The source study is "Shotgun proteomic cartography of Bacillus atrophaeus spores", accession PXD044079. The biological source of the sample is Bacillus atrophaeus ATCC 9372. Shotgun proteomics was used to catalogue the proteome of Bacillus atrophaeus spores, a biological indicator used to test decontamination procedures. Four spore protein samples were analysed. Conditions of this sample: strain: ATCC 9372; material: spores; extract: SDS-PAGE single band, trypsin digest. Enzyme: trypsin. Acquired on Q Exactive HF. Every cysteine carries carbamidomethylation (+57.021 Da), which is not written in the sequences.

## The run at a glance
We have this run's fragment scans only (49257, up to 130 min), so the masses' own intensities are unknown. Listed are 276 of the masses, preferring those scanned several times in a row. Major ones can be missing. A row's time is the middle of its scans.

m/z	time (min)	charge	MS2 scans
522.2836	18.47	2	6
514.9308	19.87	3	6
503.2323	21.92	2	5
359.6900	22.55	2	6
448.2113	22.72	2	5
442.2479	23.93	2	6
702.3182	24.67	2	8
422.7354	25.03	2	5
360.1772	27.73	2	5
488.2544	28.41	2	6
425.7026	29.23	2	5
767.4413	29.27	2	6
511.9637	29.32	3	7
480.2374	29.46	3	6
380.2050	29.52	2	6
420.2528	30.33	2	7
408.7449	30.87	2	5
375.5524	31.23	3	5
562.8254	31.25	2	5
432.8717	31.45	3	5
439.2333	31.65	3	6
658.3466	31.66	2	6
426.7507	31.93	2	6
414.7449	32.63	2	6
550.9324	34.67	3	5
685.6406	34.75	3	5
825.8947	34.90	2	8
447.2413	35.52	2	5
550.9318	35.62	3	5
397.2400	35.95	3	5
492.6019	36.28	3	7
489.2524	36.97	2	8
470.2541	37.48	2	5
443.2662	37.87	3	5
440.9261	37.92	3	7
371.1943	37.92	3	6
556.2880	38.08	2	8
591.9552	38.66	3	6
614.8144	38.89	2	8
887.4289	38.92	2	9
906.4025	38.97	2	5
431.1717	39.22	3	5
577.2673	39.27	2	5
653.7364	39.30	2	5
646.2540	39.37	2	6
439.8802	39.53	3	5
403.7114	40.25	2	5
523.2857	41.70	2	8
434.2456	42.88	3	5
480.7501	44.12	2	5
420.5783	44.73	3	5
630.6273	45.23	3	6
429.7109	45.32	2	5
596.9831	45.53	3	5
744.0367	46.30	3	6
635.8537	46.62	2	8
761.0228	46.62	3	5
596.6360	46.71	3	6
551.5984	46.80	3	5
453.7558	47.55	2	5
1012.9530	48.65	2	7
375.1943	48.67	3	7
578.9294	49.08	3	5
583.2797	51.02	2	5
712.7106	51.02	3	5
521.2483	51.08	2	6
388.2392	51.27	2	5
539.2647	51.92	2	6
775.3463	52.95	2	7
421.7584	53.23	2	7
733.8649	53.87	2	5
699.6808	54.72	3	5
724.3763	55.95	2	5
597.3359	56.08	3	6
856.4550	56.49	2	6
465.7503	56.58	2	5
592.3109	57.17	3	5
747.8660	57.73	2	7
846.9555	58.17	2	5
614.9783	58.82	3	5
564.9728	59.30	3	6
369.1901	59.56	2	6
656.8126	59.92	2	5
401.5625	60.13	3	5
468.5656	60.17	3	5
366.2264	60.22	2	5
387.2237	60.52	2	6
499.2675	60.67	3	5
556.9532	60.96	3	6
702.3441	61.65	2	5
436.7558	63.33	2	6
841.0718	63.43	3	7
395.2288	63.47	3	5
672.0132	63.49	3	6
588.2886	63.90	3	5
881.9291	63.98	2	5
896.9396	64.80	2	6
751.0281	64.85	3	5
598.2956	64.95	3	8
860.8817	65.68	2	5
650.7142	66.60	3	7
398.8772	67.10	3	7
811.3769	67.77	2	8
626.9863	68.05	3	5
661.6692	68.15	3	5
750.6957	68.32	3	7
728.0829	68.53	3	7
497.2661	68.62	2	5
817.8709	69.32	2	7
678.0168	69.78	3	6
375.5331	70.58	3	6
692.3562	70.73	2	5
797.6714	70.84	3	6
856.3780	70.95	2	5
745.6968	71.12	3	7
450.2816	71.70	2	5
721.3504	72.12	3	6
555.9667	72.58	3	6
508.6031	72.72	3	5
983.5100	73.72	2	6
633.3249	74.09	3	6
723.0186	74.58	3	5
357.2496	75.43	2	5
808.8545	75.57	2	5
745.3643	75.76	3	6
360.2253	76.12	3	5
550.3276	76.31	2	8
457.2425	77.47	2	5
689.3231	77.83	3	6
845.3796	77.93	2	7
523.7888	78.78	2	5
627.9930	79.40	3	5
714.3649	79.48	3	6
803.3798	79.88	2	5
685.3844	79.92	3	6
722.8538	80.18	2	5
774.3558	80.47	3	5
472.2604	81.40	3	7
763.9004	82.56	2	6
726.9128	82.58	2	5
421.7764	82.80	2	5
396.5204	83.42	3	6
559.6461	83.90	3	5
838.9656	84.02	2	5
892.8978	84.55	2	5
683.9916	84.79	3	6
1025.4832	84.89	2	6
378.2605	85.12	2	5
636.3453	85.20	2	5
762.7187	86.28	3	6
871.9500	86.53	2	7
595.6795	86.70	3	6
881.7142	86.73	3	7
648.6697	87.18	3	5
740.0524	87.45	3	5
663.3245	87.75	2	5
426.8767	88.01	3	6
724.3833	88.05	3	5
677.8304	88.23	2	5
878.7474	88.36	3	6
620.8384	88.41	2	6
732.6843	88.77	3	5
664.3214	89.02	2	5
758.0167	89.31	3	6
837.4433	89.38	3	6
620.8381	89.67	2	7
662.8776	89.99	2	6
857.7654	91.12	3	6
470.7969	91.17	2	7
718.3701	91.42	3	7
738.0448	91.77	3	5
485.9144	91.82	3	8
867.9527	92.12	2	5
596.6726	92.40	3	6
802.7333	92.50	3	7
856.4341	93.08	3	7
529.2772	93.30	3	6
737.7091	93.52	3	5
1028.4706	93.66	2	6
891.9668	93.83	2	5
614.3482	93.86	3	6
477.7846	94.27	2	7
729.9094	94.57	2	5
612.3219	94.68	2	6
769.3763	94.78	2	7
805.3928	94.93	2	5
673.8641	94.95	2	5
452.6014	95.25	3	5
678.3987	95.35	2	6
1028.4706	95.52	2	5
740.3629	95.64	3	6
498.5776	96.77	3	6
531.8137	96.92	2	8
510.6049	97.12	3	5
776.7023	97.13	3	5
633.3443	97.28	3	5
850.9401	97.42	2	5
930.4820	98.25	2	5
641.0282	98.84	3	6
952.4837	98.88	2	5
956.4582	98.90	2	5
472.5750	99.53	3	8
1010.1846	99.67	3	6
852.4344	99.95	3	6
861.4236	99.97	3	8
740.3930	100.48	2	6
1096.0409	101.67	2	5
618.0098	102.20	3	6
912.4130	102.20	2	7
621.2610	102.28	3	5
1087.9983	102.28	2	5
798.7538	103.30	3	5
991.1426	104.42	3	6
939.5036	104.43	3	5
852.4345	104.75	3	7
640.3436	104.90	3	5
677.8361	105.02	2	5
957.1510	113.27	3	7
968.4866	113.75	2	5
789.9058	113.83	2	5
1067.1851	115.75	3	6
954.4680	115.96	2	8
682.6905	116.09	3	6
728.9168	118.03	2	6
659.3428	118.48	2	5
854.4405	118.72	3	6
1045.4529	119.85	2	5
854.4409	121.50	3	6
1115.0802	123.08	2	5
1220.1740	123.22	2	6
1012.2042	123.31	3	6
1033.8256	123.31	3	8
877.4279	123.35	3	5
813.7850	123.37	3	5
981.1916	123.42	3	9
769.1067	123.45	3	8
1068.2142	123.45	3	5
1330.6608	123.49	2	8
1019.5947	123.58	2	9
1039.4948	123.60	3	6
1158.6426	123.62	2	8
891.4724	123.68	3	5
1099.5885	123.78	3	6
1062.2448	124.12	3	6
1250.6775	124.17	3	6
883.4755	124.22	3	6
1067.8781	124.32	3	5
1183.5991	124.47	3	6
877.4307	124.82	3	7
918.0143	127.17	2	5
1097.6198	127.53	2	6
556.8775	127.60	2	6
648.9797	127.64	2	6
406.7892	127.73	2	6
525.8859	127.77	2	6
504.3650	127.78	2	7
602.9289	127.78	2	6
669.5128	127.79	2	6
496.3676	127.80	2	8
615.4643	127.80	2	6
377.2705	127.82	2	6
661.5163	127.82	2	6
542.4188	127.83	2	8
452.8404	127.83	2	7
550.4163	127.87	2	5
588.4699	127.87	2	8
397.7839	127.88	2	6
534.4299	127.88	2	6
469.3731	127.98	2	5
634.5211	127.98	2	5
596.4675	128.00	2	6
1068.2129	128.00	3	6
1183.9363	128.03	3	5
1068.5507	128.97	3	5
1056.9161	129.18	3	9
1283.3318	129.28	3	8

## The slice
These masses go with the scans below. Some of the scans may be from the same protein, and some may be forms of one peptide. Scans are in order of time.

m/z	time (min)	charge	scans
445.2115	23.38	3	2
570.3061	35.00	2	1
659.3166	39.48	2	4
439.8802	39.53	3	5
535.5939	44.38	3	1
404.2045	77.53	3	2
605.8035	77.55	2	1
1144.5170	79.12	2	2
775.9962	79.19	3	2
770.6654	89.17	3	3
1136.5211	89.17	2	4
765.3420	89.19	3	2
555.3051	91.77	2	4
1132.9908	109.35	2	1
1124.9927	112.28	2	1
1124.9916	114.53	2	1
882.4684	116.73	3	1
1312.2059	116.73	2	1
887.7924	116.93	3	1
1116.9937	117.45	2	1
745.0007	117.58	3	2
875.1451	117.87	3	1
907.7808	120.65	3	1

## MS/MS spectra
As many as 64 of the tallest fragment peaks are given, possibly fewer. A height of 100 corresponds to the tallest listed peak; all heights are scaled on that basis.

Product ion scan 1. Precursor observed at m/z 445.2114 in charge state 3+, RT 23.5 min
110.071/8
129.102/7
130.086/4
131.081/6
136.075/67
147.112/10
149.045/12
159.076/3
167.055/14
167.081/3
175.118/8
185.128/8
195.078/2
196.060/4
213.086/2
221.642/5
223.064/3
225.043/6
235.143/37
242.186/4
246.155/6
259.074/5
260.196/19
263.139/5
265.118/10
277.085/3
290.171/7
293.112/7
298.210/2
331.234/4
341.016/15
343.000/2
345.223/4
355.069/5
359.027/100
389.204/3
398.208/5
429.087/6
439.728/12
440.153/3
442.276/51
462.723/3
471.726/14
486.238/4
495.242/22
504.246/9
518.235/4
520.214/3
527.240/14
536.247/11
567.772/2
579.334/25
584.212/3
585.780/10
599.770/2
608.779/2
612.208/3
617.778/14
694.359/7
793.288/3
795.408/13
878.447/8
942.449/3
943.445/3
Matched peaks:
110.071	Imm-H
136.075	Imm-Y
175.118	y1
221.642	y4(2+)
235.143	a2
246.155	y2
259.074	int. EM(ox)-H2O
263.139	b2
265.118	int. YE-CO
277.085	int. EM(ox)
290.171	y5(2+)
293.112	int. YE
345.223	y3
389.204	y7-H2O(2+)
398.208	y7(2+)
439.728	y8-CH4SO(2+)
442.276	y4
462.723	y8-H2O(2+)
471.726	y8(2+)
504.246	y9-CH4SO(2+)
527.240	y9-H2O(2+)
536.247	y9(2+)
579.334	y5
585.780	y10-CH4SO(2+)
608.779	y10-H2O(2+)
617.778	y10(2+)
694.359	y6
795.408	y7
878.447	y8-CH4SO
942.449	y8
943.445	y8 isotope
Proposed peptide: VYEM(ox)TDHPVAR (0.99)

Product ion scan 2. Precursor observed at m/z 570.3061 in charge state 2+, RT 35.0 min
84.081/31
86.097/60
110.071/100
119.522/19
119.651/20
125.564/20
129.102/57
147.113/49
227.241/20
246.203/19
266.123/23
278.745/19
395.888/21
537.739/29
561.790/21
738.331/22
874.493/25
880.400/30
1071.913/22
Matched peaks:
84.081	Imm-K-NH3
86.097	Imm-L/I
110.071	Imm-H
129.102	y1-H2O
147.113	y1
266.123	b2
561.790	p-NH3(2+)
738.331	b6
874.493	y8
880.400	b8
Proposed peptide: HQEETIAALK (0.90)

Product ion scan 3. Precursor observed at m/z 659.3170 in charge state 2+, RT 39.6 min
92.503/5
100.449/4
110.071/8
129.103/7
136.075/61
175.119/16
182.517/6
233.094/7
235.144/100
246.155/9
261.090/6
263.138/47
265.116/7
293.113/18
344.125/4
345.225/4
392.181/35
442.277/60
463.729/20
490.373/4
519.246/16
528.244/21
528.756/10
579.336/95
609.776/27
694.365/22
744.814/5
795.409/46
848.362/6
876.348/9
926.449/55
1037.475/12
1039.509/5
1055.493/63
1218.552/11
Relative to scan 1, this peptide measures about 15.99 Da lighter. Shared peaks include scan 1's b2, y1, y2, y3, y4, y5, y6 and y7. Shifted by that mass, divided by the ion's charge: that scan's y8 to 926.449, y8(2+) to 463.729, y9(2+) to 528.244, y10(2+) to 609.776.
Matched peaks:
110.071	Imm-H
136.075	Imm-Y
175.119	y1
233.094	int. MT
235.144	a2
246.155	y2
261.090	int. EM
263.138	b2
265.116	int. YE-CO
293.113	int. YE
345.225	y3
392.181	b3
442.277	y4
463.729	y8(2+)
519.246	y9-H2O(2+)
528.244	y9(2+)
579.336	y5
609.776	y10(2+)
694.365	y6
795.409	y7
848.362	a7
876.348	b7
926.449	y8
1037.475	y9-H2O
1055.493	y9
1218.552	y10
Proposed peptide: VYEMTDHPVAR (0.99)

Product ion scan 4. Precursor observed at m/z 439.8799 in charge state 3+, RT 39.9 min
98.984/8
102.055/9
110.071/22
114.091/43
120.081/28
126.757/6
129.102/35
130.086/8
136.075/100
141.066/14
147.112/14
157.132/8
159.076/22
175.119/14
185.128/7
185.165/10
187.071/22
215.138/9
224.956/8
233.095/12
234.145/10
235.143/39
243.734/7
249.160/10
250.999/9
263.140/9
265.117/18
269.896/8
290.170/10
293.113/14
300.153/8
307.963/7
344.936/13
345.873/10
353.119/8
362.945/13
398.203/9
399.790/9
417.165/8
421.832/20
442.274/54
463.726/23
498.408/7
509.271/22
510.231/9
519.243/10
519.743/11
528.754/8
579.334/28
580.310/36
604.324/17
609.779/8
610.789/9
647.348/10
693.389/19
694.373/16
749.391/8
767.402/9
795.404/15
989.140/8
Same neutral mass as scan 3, at another charge and at about the same time. The peaks in common include scan 3's b2, y1, y4, y5, y7, y8(2+) and y10(2+).
Matched peaks:
102.055	Imm-E
110.071	Imm-H
136.075	Imm-Y
175.119	y1
235.143	a2
263.140	b2
290.170	y5(2+)
398.203	y7(2+)
442.274	y4
463.726	y8(2+)
519.243	y9-H2O(2+)
519.743	y9-NH3(2+)
579.334	y5
609.779	y10(2+)
795.404	y7
Proposed peptide: VYEMTDHPVAR (0.99)

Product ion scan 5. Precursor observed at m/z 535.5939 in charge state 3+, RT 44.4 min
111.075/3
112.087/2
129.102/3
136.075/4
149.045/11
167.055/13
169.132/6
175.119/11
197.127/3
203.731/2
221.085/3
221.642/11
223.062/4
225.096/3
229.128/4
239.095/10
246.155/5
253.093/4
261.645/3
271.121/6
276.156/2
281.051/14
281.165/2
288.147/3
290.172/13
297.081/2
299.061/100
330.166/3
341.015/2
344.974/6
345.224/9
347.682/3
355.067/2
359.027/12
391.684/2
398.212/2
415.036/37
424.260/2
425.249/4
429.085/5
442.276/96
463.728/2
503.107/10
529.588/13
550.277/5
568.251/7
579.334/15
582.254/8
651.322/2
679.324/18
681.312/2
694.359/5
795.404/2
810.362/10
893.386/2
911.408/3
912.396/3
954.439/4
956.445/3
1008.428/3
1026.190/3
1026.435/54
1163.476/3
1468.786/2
Against scan 3, the neutral mass is about 287.14 Da heavier. Recurring here: that scan's y1, y2, y3, y4, y5, y6, y7 and y8(2+). Shifted by that mass: scan 3's b2 to 550.277 (b4 here), b3 to 679.324 (b5 here), b7 to 1163.476 (b9 here).
Matched peaks:
112.087	Imm-R-NH3
136.075	Imm-Y
169.132	int. PV-CO
175.119	y1
197.127	int. PV
221.642	y4(2+)
225.096	int. DH-CO
229.128	y2-NH3
246.155	y2
253.093	int. DH
271.121	b2-NH3
288.147	b2
290.172	y5(2+)
345.224	y3
347.682	y6(2+)
398.212	y7(2+)
425.249	y4-NH3
442.276	y4
463.728	y8(2+)
529.588	p-H2O(3+)
550.277	b4
579.334	y5
582.254	b9(2+)
651.322	a5
679.324	b5
694.359	y6
795.404	y7
810.362	b6
893.386	b7-H2O
911.408	b7
1008.428	b8-H2O
1026.435	b8
1163.476	b9
Proposed peptide: MRVYEMTDHPVAR (0.99)

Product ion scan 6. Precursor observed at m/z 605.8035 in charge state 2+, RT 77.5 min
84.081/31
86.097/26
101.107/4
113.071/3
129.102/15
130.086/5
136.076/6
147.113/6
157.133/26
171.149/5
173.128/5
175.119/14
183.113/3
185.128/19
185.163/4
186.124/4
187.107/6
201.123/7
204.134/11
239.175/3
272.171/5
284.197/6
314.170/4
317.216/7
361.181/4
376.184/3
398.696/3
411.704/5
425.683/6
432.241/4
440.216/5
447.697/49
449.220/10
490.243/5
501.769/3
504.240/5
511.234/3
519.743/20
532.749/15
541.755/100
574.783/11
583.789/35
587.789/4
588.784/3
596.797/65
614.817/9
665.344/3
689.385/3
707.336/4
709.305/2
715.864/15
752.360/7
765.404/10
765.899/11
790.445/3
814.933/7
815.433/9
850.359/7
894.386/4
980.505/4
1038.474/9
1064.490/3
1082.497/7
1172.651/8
Matched peaks: none
Proposed peptide: unidentified

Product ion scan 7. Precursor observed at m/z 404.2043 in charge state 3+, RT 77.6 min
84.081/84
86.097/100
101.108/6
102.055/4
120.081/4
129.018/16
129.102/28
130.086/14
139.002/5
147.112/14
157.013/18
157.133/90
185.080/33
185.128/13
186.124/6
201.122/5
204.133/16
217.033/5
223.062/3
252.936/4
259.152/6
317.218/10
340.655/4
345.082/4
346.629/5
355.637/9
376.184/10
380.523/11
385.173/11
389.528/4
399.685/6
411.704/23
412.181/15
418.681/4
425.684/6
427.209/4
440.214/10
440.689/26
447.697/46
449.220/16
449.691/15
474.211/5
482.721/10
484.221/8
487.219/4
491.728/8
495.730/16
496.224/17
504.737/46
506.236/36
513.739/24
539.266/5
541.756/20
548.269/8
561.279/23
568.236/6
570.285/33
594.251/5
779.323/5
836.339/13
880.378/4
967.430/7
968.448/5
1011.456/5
Matched peaks:
84.081	Imm-K-NH3
86.097	Imm-L/I
101.108	Imm-K
102.055	Imm-E
129.102	y1-H2O
130.086	y1-NH3
147.112	y1
157.133	a2
185.128	b2
186.124	y2-H2O
204.133	y2
317.218	y3
380.523	y11(3+)
399.685	y8(2+)
440.214	y9-H2O(2+)
449.220	y9(2+)
504.737	y10-H2O(2+)
513.739	y10(2+)
561.279	y11-H2O(2+)
570.285	y11(2+)
Proposed peptide: ALEVATGVDLGK, carrying a calcium ion in place of two protons (+37.947 Da) at an undetermined site (0.90)

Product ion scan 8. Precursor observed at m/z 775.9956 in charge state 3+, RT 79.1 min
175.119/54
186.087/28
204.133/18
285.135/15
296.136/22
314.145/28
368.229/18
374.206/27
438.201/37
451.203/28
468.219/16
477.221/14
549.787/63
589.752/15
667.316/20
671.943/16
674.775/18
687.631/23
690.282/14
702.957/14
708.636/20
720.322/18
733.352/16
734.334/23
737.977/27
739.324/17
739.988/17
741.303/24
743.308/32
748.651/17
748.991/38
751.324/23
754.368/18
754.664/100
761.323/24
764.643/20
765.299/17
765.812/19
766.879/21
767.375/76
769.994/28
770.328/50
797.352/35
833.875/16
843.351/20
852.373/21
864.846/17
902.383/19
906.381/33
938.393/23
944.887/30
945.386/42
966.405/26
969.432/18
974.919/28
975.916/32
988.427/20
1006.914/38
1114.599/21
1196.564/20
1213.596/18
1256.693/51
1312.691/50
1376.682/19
Matched peaks:
186.087	b2
204.133	y2
296.136	b3-H2O
314.145	b3
438.201	y4
451.203	b4
589.752	b10(2+)
674.775	b12-H2O(2+)
733.352	y7-CH4SO
737.977	y19(3+)
754.664	p-CH4SO(3+)
769.994	p-H2O(3+)
770.328	p-NH3(3+)
797.352	y7
864.846	y15(2+)
938.393	y16(2+)
944.887	b16(2+)
945.386	b16(2+) isotope
974.919	y17-CH4SO(2+)
988.427	b17(2+)
1006.914	y17(2+)
Proposed peptide: NAQHFIETAQTSYPFDSM(ox)GK and a calcium ion in place of two protons (+37.947 Da), position not fixed by the fragments (0.40)

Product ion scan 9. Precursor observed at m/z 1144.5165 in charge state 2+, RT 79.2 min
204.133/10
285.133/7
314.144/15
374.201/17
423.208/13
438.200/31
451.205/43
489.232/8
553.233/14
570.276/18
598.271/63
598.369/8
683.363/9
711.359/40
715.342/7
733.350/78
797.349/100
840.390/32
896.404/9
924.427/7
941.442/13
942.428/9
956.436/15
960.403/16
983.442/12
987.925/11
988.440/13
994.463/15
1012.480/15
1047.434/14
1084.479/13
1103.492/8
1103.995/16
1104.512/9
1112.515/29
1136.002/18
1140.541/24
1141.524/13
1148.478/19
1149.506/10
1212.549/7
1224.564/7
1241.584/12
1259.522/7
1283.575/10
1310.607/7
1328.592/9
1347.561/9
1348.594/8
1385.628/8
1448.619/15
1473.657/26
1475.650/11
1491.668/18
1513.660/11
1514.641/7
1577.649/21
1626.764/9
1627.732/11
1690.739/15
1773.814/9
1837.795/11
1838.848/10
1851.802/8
Matched peaks:
204.133	y2
285.133	int. HF
314.144	b3
374.201	y4-CH4SO
423.208	a4
438.200	y4
451.205	b4
553.233	y5
570.276	a5
598.271	b5
683.363	a6
711.359	b6
733.350	y7-CH4SO
797.349	y7
840.390	b7
896.404	y8-CH4SO
924.427	b8-NH3
941.442	b8
960.403	y8
983.442	y9-CH4SO
987.925	y17(2+)
994.463	b9-H2O
1012.480	b9
1047.434	y9
1112.515	p-CH4SO(2+)
1136.002	p-NH3(2+)
1140.541	b10
1148.478	y10
1212.549	y11-CH4SO
1224.564	b11-NH3
1241.584	b11
1259.522	y11-NH3
1283.575	y12-CH4SO
1310.607	b12-H2O
1328.592	b12
1347.561	y12
1448.619	y13
1473.657	b13-H2O
1491.668	b13
1577.649	y14
1626.764	y15-CH4SO
1690.739	y15
1773.814	y16-CH4SO
1837.795	y16
Proposed peptide: NAQHFIETAQTSYPFDSM(ox)GK (0.99)

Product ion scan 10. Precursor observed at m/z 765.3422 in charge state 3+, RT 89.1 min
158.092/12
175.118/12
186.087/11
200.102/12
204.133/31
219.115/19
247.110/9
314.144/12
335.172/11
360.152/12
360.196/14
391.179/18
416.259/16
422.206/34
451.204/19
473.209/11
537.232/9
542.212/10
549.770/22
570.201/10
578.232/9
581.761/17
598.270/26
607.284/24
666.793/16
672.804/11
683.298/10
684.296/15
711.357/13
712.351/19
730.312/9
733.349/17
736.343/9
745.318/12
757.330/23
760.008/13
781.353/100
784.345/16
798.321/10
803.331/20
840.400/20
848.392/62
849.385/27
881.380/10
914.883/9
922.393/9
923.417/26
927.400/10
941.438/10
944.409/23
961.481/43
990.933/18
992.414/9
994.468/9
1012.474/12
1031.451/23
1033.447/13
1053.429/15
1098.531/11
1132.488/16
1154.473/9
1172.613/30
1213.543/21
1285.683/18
Matched peaks: none
Proposed peptide: no confident match

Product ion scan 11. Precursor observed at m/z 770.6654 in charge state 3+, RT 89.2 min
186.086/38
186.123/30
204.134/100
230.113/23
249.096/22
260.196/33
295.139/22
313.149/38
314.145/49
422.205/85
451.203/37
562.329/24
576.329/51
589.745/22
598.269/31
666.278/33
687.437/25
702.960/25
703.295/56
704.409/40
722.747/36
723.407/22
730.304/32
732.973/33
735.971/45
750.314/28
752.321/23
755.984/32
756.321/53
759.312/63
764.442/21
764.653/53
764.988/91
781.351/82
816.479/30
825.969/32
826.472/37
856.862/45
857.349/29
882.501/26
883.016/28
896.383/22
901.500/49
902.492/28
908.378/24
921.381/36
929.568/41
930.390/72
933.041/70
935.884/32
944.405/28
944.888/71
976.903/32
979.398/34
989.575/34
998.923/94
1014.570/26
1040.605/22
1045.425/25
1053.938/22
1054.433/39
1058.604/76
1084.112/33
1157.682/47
Against scan 9, this peptide measures about 21.96 Da heavier. The peaks in common include that scan's b3, b4, b5 and y2. Moved by the same mass, divided by the ion's charge: scan 9's y17(2+) to 998.923.
Matched peaks:
186.086	b2
186.123	y2-H2O
204.134	y2
230.113	int. QT
314.145	b3
422.205	y4
451.203	b4
589.745	b10(2+)
598.269	b5
666.278	y17(3+)
756.321	b13-H2O(2+)
764.653	p-H2O(3+)
764.988	p-NH3(3+)
781.351	y7
856.862	y15(2+)
921.381	y16-H2O(2+)
930.390	y16(2+)
935.884	b16-H2O(2+)
944.405	y8
944.888	b16(2+)
979.398	b8
998.923	y17(2+)
1045.425	b18-NH3(2+)
1053.938	b18(2+)
1054.433	y18-NH3(2+)
Proposed peptide: NAQHFIETAQTSYPFDSMGK and a calcium ion in place of two protons (+37.947 Da), position not fixed by the fragments (0.90)

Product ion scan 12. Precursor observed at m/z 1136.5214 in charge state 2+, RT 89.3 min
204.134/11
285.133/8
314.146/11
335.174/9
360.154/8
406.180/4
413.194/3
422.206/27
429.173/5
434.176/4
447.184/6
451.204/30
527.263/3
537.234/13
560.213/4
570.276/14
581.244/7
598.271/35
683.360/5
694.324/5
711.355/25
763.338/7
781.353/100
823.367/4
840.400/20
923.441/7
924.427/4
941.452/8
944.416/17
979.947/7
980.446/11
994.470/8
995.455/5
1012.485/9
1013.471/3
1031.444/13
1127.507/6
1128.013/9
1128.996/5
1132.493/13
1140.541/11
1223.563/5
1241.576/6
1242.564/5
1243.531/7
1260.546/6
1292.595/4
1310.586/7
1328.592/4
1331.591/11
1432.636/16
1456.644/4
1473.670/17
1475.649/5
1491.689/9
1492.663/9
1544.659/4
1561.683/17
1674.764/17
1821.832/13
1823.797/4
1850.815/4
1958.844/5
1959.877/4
Against scan 9, the neutral mass is about 15.99 Da lighter. Recurring here: that scan's b6, b7, b8, b9, b10, b11, b13 and y2. Moved by the same mass: scan 9's y4 to 422.206, y5 to 537.234, y7 to 781.353, y8 to 944.416, y9 to 1031.444.
Matched peaks:
204.134	y2
285.133	int. HF
314.146	b3
335.174	y3
360.154	int. PFD
413.194	int. QHF
422.206	y4
434.176	b4-NH3
447.184	int. PFDS
451.204	b4
527.263	int. HFIE
537.234	y5
570.276	a5
581.244	b5-NH3
598.271	b5
683.360	a6
694.324	b6-NH3
711.355	b6
763.338	y7-H2O
781.353	y7
823.367	b7-NH3
840.400	b7
923.441	b8-H2O
924.427	b8-NH3
941.452	b8
944.416	y8
979.947	y17(2+)
980.446	y17(2+) isotope
994.470	b9-H2O
995.455	b9-NH3
1012.485	b9
1031.444	y9
1127.507	p-H2O(2+)
1128.013	p-NH3(2+)
1132.493	y10
1140.541	b10
1241.576	b11
1243.531	y11-NH3
1260.546	y11
1331.591	y12
1432.636	y13
1473.670	b13-H2O
1491.689	b13
1544.659	y14-NH3
1561.683	y14
1674.764	y15
1821.832	y16
1850.815	b16
Proposed peptide: NAQHFIETAQTSYPFDSMGK (0.99)

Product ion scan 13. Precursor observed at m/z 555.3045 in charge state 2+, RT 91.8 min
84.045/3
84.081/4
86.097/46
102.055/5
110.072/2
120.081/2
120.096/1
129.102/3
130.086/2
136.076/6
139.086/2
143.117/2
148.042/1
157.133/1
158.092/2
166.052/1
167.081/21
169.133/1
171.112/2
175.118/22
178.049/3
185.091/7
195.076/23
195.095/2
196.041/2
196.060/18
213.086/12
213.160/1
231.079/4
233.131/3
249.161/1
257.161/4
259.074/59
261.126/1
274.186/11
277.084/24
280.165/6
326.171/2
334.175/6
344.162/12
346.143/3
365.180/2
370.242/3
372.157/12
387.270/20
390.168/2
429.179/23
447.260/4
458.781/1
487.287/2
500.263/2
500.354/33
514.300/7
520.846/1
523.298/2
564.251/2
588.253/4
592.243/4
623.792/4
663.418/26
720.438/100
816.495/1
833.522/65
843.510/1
Matched peaks:
84.045	Imm-E-H2O
86.097	Imm-L/I
102.055	a1
136.076	Imm-Y
143.117	int. IG-CO
158.092	y1-NH3
171.112	int. IG
175.118	y1
213.086	b2-CH4SO
213.160	int. LV
233.131	int. M(ox)I-CO
257.161	y2-NH3
259.074	b2-H2O
261.126	int. M(ox)I
274.186	y2
277.084	b2
326.171	b3-CH4SO
334.175	int. IGY
370.242	y3-NH3
372.157	b3-H2O
387.270	y3
390.168	b3
429.179	b4-H2O
447.260	int. IGYL
500.354	y4
592.243	b5-H2O
663.418	y5
720.438	y6
816.495	y7-NH3
833.522	y7
Proposed peptide: EM(ox)IGYLLVR (0.99)

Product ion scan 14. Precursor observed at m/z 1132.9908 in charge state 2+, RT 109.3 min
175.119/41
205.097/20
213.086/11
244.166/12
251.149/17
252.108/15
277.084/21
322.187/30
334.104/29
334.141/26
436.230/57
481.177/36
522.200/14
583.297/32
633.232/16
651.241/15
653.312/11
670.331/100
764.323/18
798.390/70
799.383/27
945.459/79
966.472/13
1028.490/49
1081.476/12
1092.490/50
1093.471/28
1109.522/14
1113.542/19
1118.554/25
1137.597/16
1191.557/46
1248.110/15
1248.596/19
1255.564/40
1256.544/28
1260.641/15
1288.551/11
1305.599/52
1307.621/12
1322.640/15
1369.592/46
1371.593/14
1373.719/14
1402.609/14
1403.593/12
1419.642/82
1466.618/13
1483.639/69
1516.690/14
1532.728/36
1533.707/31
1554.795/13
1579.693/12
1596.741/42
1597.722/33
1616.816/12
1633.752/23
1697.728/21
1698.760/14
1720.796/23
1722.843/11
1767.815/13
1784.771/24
Matched peaks:
175.119	y1
205.097	b2
277.084	int. EM(ox)
322.187	y2
334.104	int. GEM(ox)
334.141	b3
436.230	y3
481.177	b4
583.297	y4
651.241	b6-H2O
653.312	y5-NH3
670.331	y5
764.323	b7-H2O
798.390	y6
945.459	y7
1028.490	y8-CH4SO
1092.490	y8
1191.557	y9-CH4SO
1255.564	y9
1305.599	y10-CH4SO
1369.592	y10
1403.593	b12-CH4SO
1419.642	y11-CH4SO
1466.618	y11-NH3
1483.639	y11
1532.728	y12-CH4SO
1579.693	y12-NH3
1596.741	y12
1720.796	y14-CH4SO
Proposed peptide: FGEM(ox)STLNNYM(ox)FQSFNFR (0.99)

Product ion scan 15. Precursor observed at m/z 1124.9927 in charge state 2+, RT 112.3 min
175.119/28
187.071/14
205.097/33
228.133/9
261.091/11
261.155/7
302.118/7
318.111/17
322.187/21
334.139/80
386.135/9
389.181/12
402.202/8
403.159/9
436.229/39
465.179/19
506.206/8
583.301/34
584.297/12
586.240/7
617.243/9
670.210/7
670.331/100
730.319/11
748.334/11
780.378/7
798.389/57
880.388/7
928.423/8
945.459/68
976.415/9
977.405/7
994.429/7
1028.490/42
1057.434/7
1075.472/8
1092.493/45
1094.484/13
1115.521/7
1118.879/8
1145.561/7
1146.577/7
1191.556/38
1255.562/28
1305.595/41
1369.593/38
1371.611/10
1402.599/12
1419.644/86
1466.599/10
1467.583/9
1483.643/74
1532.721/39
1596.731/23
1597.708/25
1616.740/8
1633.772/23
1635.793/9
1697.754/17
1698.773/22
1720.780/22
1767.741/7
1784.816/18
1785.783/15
Relative to scan 14, this peptide measures about 16.00 Da lighter. Shared peaks include that scan's y5, y6, y7, y8, y9, y10, y11 and y12. Shifted by that mass: that scan's b4 to 465.179.
Matched peaks:
175.119	y1
187.071	int. GE
205.097	b2
228.133	int. LN
261.091	int. EM
318.111	int. GEM
322.187	y2
334.139	b3
436.229	y3
465.179	b4
583.301	y4
670.331	y5
748.334	b7-H2O
780.378	y6-H2O
798.389	y6
880.388	b8
928.423	y7-NH3
945.459	y7
976.415	b9-H2O
977.405	b9-NH3
994.429	b9
1028.490	y8-CH4SO
1075.472	y8-NH3
1092.493	y8
1191.556	y9-CH4SO
1255.562	y9
1305.595	y10-CH4SO
1369.593	y10
1419.644	y11-CH4SO
1483.643	y11
1532.721	y12-CH4SO
1596.731	y12
1633.772	y13-CH4SO
1784.816	y14
Proposed peptide: FGEMSTLNNYM(ox)FQSFNFR (0.99)

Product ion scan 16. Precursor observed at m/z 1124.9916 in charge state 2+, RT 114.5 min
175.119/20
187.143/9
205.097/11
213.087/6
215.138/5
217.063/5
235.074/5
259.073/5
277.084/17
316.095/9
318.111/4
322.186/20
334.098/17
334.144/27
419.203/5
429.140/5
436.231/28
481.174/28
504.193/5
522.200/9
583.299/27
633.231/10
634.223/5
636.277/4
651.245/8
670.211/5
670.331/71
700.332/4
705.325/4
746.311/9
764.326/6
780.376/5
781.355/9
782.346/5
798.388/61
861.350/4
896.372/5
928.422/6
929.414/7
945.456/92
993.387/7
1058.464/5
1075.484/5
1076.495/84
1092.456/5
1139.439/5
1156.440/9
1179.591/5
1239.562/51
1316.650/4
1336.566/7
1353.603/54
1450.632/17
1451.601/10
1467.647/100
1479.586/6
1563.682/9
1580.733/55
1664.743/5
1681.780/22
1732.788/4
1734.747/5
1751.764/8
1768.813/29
Same precursor as scan 15, but 2 min later. A modification may sit on another residue here, which would move the fragments between the two sites. Recurring here: that scan's b3, y1, y2, y3, y4, y5, y6 and y7.
Matched peaks:
175.119	y1
187.143	int. TL-CO
205.097	b2
215.138	int. TL
217.063	int. M(ox)S-H2O
235.074	int. M(ox)S
259.073	int. EM(ox)-H2O
277.084	int. EM(ox)
322.186	y2
334.144	b3
419.203	y3-NH3
436.231	y3
481.174	b4
583.299	y4
651.245	b6-H2O
670.331	y5
764.326	b7-H2O
780.376	y6-H2O
781.355	y6-NH3
782.346	b7
798.388	y6
896.372	b8
928.422	y7-NH3
945.456	y7
993.387	b9-NH3
1076.495	y8
1239.562	y9
1336.566	y10-NH3
1353.603	y10
1450.632	y11-NH3
1451.601	b12
1467.647	y11
1580.733	y12
1664.743	y13-NH3
1681.780	y13
1768.813	y14
Proposed peptide: FGEM(ox)STLNNYMFQSFNFR (0.99)

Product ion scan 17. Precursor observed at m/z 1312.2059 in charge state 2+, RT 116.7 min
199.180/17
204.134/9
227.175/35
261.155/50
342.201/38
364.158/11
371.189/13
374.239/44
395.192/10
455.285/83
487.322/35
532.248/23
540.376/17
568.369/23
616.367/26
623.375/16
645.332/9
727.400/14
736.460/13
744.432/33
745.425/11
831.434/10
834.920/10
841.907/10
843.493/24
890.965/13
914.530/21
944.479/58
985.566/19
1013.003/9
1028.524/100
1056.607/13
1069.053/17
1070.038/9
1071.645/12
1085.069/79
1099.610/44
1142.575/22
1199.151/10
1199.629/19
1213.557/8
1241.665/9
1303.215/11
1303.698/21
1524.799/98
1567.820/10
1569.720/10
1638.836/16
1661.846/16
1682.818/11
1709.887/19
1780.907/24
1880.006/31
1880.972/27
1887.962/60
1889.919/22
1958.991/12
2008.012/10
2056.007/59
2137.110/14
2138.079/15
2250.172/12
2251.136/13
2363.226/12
Matched peaks:
199.180	a2
204.134	y2
227.175	b2
261.155	y3
342.201	int. LID
364.158	int. PEH
371.189	int. QEL
374.239	y4
395.192	int. PAPE
455.285	b4
487.322	y5
532.248	int. PAPEH
540.376	a5
568.369	b5
616.367	y6
727.400	y7-NH3
736.460	b7
744.432	y7
831.434	y17(2+)
843.493	y8
890.965	b18(2+)
914.530	y9
944.479	y19(2+)
985.566	y10
1028.524	y21(2+)
1056.607	y11
1069.053	b21(2+)
1085.069	y22(2+)
1099.610	b10
1142.575	y23(2+)
1303.215	p-H2O(2+)
1303.698	p-NH3(2+)
1524.799	y16
1567.820	b15
1638.836	b16
1661.846	y17
1709.887	b17
1780.907	b18
1880.006	b19
1887.962	y19
1958.991	y20
2137.110	b21
2250.172	b22
Proposed peptide: LLIDLPAPEHPDANAAAAVQELLGGK (0.99)

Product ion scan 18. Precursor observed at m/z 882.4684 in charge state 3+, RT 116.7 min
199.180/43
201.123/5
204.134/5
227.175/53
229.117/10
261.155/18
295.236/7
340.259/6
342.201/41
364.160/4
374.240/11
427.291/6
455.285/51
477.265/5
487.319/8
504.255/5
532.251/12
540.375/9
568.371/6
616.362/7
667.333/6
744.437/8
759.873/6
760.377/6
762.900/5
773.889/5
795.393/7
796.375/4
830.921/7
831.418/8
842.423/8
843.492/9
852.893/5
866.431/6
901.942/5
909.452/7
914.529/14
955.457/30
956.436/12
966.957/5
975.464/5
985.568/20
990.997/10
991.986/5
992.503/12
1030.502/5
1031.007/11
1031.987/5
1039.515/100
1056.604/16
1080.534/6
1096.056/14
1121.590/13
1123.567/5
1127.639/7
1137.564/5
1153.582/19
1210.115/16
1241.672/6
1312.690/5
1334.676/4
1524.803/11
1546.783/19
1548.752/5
Compared with scan 17, this peptide measures about 21.99 Da heavier. Recurring here: scan 17's y6, y7, y8, y9, y10, y11, y16 and y17(2+). Shifted by that mass, divided by the ion's charge: scan 17's b10 to 1121.590, b18(2+) to 901.942, y19(2+) to 955.457, y21(2+) to 1039.515, y22(2+) to 1096.056.
Matched peaks:
199.180	a2
201.123	int. ID-CO
204.134	y2
227.175	b2
229.117	int. ID
261.155	y3
340.259	b3
342.201	int. LID
374.240	y4
427.291	a4
455.285	b4
487.319	y5
540.375	a5
568.371	b5
616.362	y6
667.333	b12(2+)
744.437	y7
759.873	b14(2+)
760.377	b14(2+) isotope
762.900	y16(2+)
795.393	b15(2+)
830.921	b16(2+)
831.418	y17(2+)
843.492	y8
866.431	b17(2+)
901.942	b18(2+)
914.529	y9
955.457	y19(2+)
985.568	y10
990.997	y20(2+)
1030.502	y21-H2O(2+)
1031.007	y21-NH3(2+)
1039.515	y21(2+)
1056.604	y11
1096.056	y22(2+)
1121.590	b10
1127.639	y12
1153.582	y23(2+)
1210.115	y24(2+)
1241.672	y13
1524.803	y16
Proposed peptide: LLIDLPAPEHPDANAAAAVQELLGGK + a sodium ion in place of a proton (+21.982 Da) (site open) (0.90)

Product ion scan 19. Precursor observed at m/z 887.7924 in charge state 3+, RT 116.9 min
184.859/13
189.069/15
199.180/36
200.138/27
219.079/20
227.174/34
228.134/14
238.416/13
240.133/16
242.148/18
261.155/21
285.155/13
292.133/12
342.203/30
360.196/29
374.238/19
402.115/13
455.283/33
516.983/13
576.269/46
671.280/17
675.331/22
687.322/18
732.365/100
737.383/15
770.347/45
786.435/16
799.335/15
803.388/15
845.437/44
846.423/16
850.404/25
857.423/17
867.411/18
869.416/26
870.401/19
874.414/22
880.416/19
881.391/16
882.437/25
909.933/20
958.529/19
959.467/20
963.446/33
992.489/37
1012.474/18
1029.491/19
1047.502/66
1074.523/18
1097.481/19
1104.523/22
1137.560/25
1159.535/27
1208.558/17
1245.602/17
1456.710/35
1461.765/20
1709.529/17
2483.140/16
Matched peaks:
199.180	a2
227.174	b2
228.134	int. LGG
242.148	int. AAV
261.155	y3
285.155	int. AAAA
342.203	int. LID
374.238	y4
402.115	int. PE(k)H
455.283	b4
675.331	b12(2+)
803.388	b15(2+)
874.414	b17(2+)
909.933	b18(2+)
959.467	b19(2+)
963.446	y19(2+)
1047.502	y21(2+)
1137.560	b10
Proposed peptide: LLIDLPAPEHPDANAAAAVQELLGGK and a potassium ion in place of a proton (+37.956 Da), position not fixed by the fragments (0.40)

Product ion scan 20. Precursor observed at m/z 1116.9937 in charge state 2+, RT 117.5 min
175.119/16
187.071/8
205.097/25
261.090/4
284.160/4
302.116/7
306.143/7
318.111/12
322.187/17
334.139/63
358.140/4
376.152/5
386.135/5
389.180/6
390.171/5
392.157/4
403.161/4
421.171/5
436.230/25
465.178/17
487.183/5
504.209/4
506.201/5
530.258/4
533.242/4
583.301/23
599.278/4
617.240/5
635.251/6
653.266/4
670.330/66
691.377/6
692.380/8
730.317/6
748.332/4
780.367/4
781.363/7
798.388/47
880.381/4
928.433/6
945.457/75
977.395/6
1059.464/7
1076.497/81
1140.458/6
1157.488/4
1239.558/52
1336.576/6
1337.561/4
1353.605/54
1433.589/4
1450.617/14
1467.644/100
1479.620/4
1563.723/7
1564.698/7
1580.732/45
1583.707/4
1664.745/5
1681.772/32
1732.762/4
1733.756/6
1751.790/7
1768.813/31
Relative to scan 16, this peptide measures about 16.00 Da lighter. The peaks in common include that scan's y7, y8, y9, y10, y11, y12, y13 and y14. Shifted by that mass: scan 16's b4 to 465.178, b8 to 880.381.
Matched peaks:
175.119	y1
187.071	int. GE
205.097	b2
261.090	int. EM
306.143	a3
318.111	int. GEM
322.187	y2
334.139	b3
392.157	int. NNY
436.230	y3
465.178	b4
583.301	y4
635.251	b6-H2O
653.266	b6
670.330	y5
748.332	b7-H2O
781.363	y6-NH3
798.388	y6
880.381	b8
928.433	y7-NH3
945.457	y7
977.395	b9-NH3
1059.464	y8-NH3
1076.497	y8
1140.458	b10-NH3
1157.488	b10
1239.558	y9
1336.576	y10-NH3
1353.605	y10
1450.617	y11-NH3
1467.644	y11
1580.732	y12
1664.745	y13-NH3
1681.772	y13
1751.790	y14-NH3
1768.813	y14
Proposed peptide: FGEMSTLNNYMFQSFNFR (0.99)

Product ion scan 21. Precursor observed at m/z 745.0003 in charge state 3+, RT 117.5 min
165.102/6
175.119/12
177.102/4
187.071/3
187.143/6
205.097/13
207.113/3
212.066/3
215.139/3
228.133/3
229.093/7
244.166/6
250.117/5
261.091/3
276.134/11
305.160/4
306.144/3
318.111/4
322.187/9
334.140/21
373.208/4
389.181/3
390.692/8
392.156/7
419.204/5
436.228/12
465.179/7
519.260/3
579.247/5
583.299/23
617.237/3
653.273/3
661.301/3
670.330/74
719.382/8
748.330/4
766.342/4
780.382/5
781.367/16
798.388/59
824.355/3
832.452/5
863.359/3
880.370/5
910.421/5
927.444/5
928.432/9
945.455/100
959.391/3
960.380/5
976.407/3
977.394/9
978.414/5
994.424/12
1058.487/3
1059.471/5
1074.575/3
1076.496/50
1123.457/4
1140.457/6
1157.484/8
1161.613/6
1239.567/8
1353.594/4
Same neutral mass as scan 20, at another charge and at about the same time. The peaks in common include scan 20's y3, y4, y5, y6, y7, y8, y9 and y10.
Matched peaks:
175.119	y1
177.102	a2
187.071	int. GE
187.143	int. TL-CO
205.097	b2
215.139	int. TL
228.133	int. LN
229.093	int. NN
261.091	int. EM
276.134	int. FQ
305.160	y2-NH3
306.144	a3
318.111	int. GEM
322.187	y2
334.140	b3
390.692	y6-H2O(2+)
392.156	int. NNY
419.204	y3-NH3
436.228	y3
465.179	b4
583.299	y4
670.330	y5
748.330	b7-H2O
766.342	b7
780.382	y6-H2O
781.367	y6-NH3
798.388	y6
863.359	b8-NH3
927.444	y7-H2O
928.432	y7-NH3
945.455	y7
977.394	b9-NH3
994.424	b9
1058.487	y8-H2O
1059.471	y8-NH3
1076.496	y8
1140.457	b10-NH3
1157.484	b10
1239.567	y9
1353.594	y10
Proposed peptide: FGEMSTLNNYMFQSFNFR (0.99)

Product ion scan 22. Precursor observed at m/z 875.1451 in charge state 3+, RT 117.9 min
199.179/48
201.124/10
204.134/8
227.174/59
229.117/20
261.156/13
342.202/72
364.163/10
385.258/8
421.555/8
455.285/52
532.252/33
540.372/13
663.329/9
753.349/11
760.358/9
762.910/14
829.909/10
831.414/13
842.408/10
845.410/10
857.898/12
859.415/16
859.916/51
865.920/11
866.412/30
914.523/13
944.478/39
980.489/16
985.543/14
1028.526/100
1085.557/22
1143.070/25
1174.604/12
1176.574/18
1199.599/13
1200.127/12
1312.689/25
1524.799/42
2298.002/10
The same neutral mass as scan 17, at another charge. Recurring here: scan 17's b2, b4, y2, y3, y9, y16, y19(2+) and y21(2+).
Matched peaks:
199.179	a2
201.124	int. ID-CO
204.134	y2
227.174	b2
229.117	int. ID
261.156	y3
342.202	int. LID
364.163	int. PEH
455.285	b4
532.252	int. PAPEH
762.910	y16(2+)
914.523	y9
944.478	y19(2+)
1028.526	y21(2+)
1524.799	y16
Proposed peptide: LLIDLPAPEHPDANAAAAVQELLGGK (0.90)

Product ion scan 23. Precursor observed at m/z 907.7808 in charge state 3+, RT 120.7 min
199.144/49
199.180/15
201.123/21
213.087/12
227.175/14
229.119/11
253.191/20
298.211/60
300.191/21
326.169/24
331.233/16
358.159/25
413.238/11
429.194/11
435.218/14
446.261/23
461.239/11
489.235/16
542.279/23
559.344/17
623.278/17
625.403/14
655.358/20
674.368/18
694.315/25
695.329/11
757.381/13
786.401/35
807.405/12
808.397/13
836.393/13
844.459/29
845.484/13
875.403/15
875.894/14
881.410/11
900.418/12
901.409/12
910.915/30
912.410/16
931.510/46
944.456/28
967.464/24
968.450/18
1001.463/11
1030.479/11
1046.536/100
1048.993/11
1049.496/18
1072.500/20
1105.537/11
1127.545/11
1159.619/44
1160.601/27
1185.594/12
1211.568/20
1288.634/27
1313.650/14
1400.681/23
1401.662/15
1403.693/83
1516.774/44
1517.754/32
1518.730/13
Matched peaks: none
Proposed peptide: no reliable match

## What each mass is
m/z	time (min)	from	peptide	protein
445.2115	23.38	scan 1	VYEM(ox)TDHPVAR	Manganese (Mn) catalase (A0ABM5LVJ7)
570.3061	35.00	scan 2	HQEETIAALK	metE
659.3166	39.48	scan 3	VYEMTDHPVAR	Manganese (Mn) catalase (A0ABM5LVJ7)
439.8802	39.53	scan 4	VYEMTDHPVAR	Manganese (Mn) catalase (A0ABM5LVJ7)
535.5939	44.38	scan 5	MRVYEMTDHPVAR	Manganese (Mn) catalase (A0ABM5LVJ7)
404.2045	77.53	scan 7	ALEVATGVDLGK plus a calcium ion in place of two protons (+37.947 Da), site not determined	Manganese (Mn) catalase (A0ABM5LVJ7)
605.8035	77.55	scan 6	unknown	-
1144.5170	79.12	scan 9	NAQHFIETAQTSYPFDSM(ox)GK	Manganese (Mn) catalase (A0ABM5LVJ7)
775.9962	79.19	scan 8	NAQHFIETAQTSYPFDSM(ox)GK, carrying a calcium ion in place of two protons (+37.947 Da) at an undetermined site (only a guess)	Manganese (Mn) catalase (A0ABM5LVJ7), if the peptide is right
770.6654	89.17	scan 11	NAQHFIETAQTSYPFDSMGK + a calcium ion in place of two protons (+37.947 Da) (site open)	Manganese (Mn) catalase (A0ABM5LVJ7)
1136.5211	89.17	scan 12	NAQHFIETAQTSYPFDSMGK	Manganese (Mn) catalase (A0ABM5LVJ7)
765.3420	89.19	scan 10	unknown	-
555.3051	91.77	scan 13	EM(ox)IGYLLVR	Manganese (Mn) catalase (A0ABM5LVJ7)
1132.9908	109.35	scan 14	FGEM(ox)STLNNYM(ox)FQSFNFR	Manganese (Mn) catalase (A0ABM5LVJ7)
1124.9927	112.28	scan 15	FGEMSTLNNYM(ox)FQSFNFR	Manganese (Mn) catalase (A0ABM5LVJ7)
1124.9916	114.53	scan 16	FGEM(ox)STLNNYMFQSFNFR	Manganese (Mn) catalase (A0ABM5LVJ7)
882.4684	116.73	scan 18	LLIDLPAPEHPDANAAAAVQELLGGK and a sodium ion in place of a proton (+21.982 Da), position not fixed by the fragments	Manganese (Mn) catalase (A0ABM5LVJ7)
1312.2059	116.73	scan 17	LLIDLPAPEHPDANAAAAVQELLGGK	Manganese (Mn) catalase (A0ABM5LVJ7)
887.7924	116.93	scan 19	LLIDLPAPEHPDANAAAAVQELLGGK, carrying a potassium ion in place of a proton (+37.956 Da) at an undetermined site (only a guess)	Manganese (Mn) catalase (A0ABM5LVJ7), if the peptide is right
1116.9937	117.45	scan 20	FGEMSTLNNYMFQSFNFR	Manganese (Mn) catalase (A0ABM5LVJ7)
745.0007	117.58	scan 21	FGEMSTLNNYMFQSFNFR	Manganese (Mn) catalase (A0ABM5LVJ7)
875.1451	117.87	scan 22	LLIDLPAPEHPDANAAAAVQELLGGK	Manganese (Mn) catalase (A0ABM5LVJ7)
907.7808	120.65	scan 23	unknown	-

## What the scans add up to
- Scans 1, 3, 4, 5, 7, 9, 11, 12, 13, 14, 15, 16, 17, 18, 20, 21 and 22: 7 peptides of Manganese (Mn) catalase (BATR1942_04810, A0ABM5LVJ7). These scans cover residues 8-51, 107-126, 158-179 and 190-201 of its 302 residues. Scans 8 and 19 may belong here too.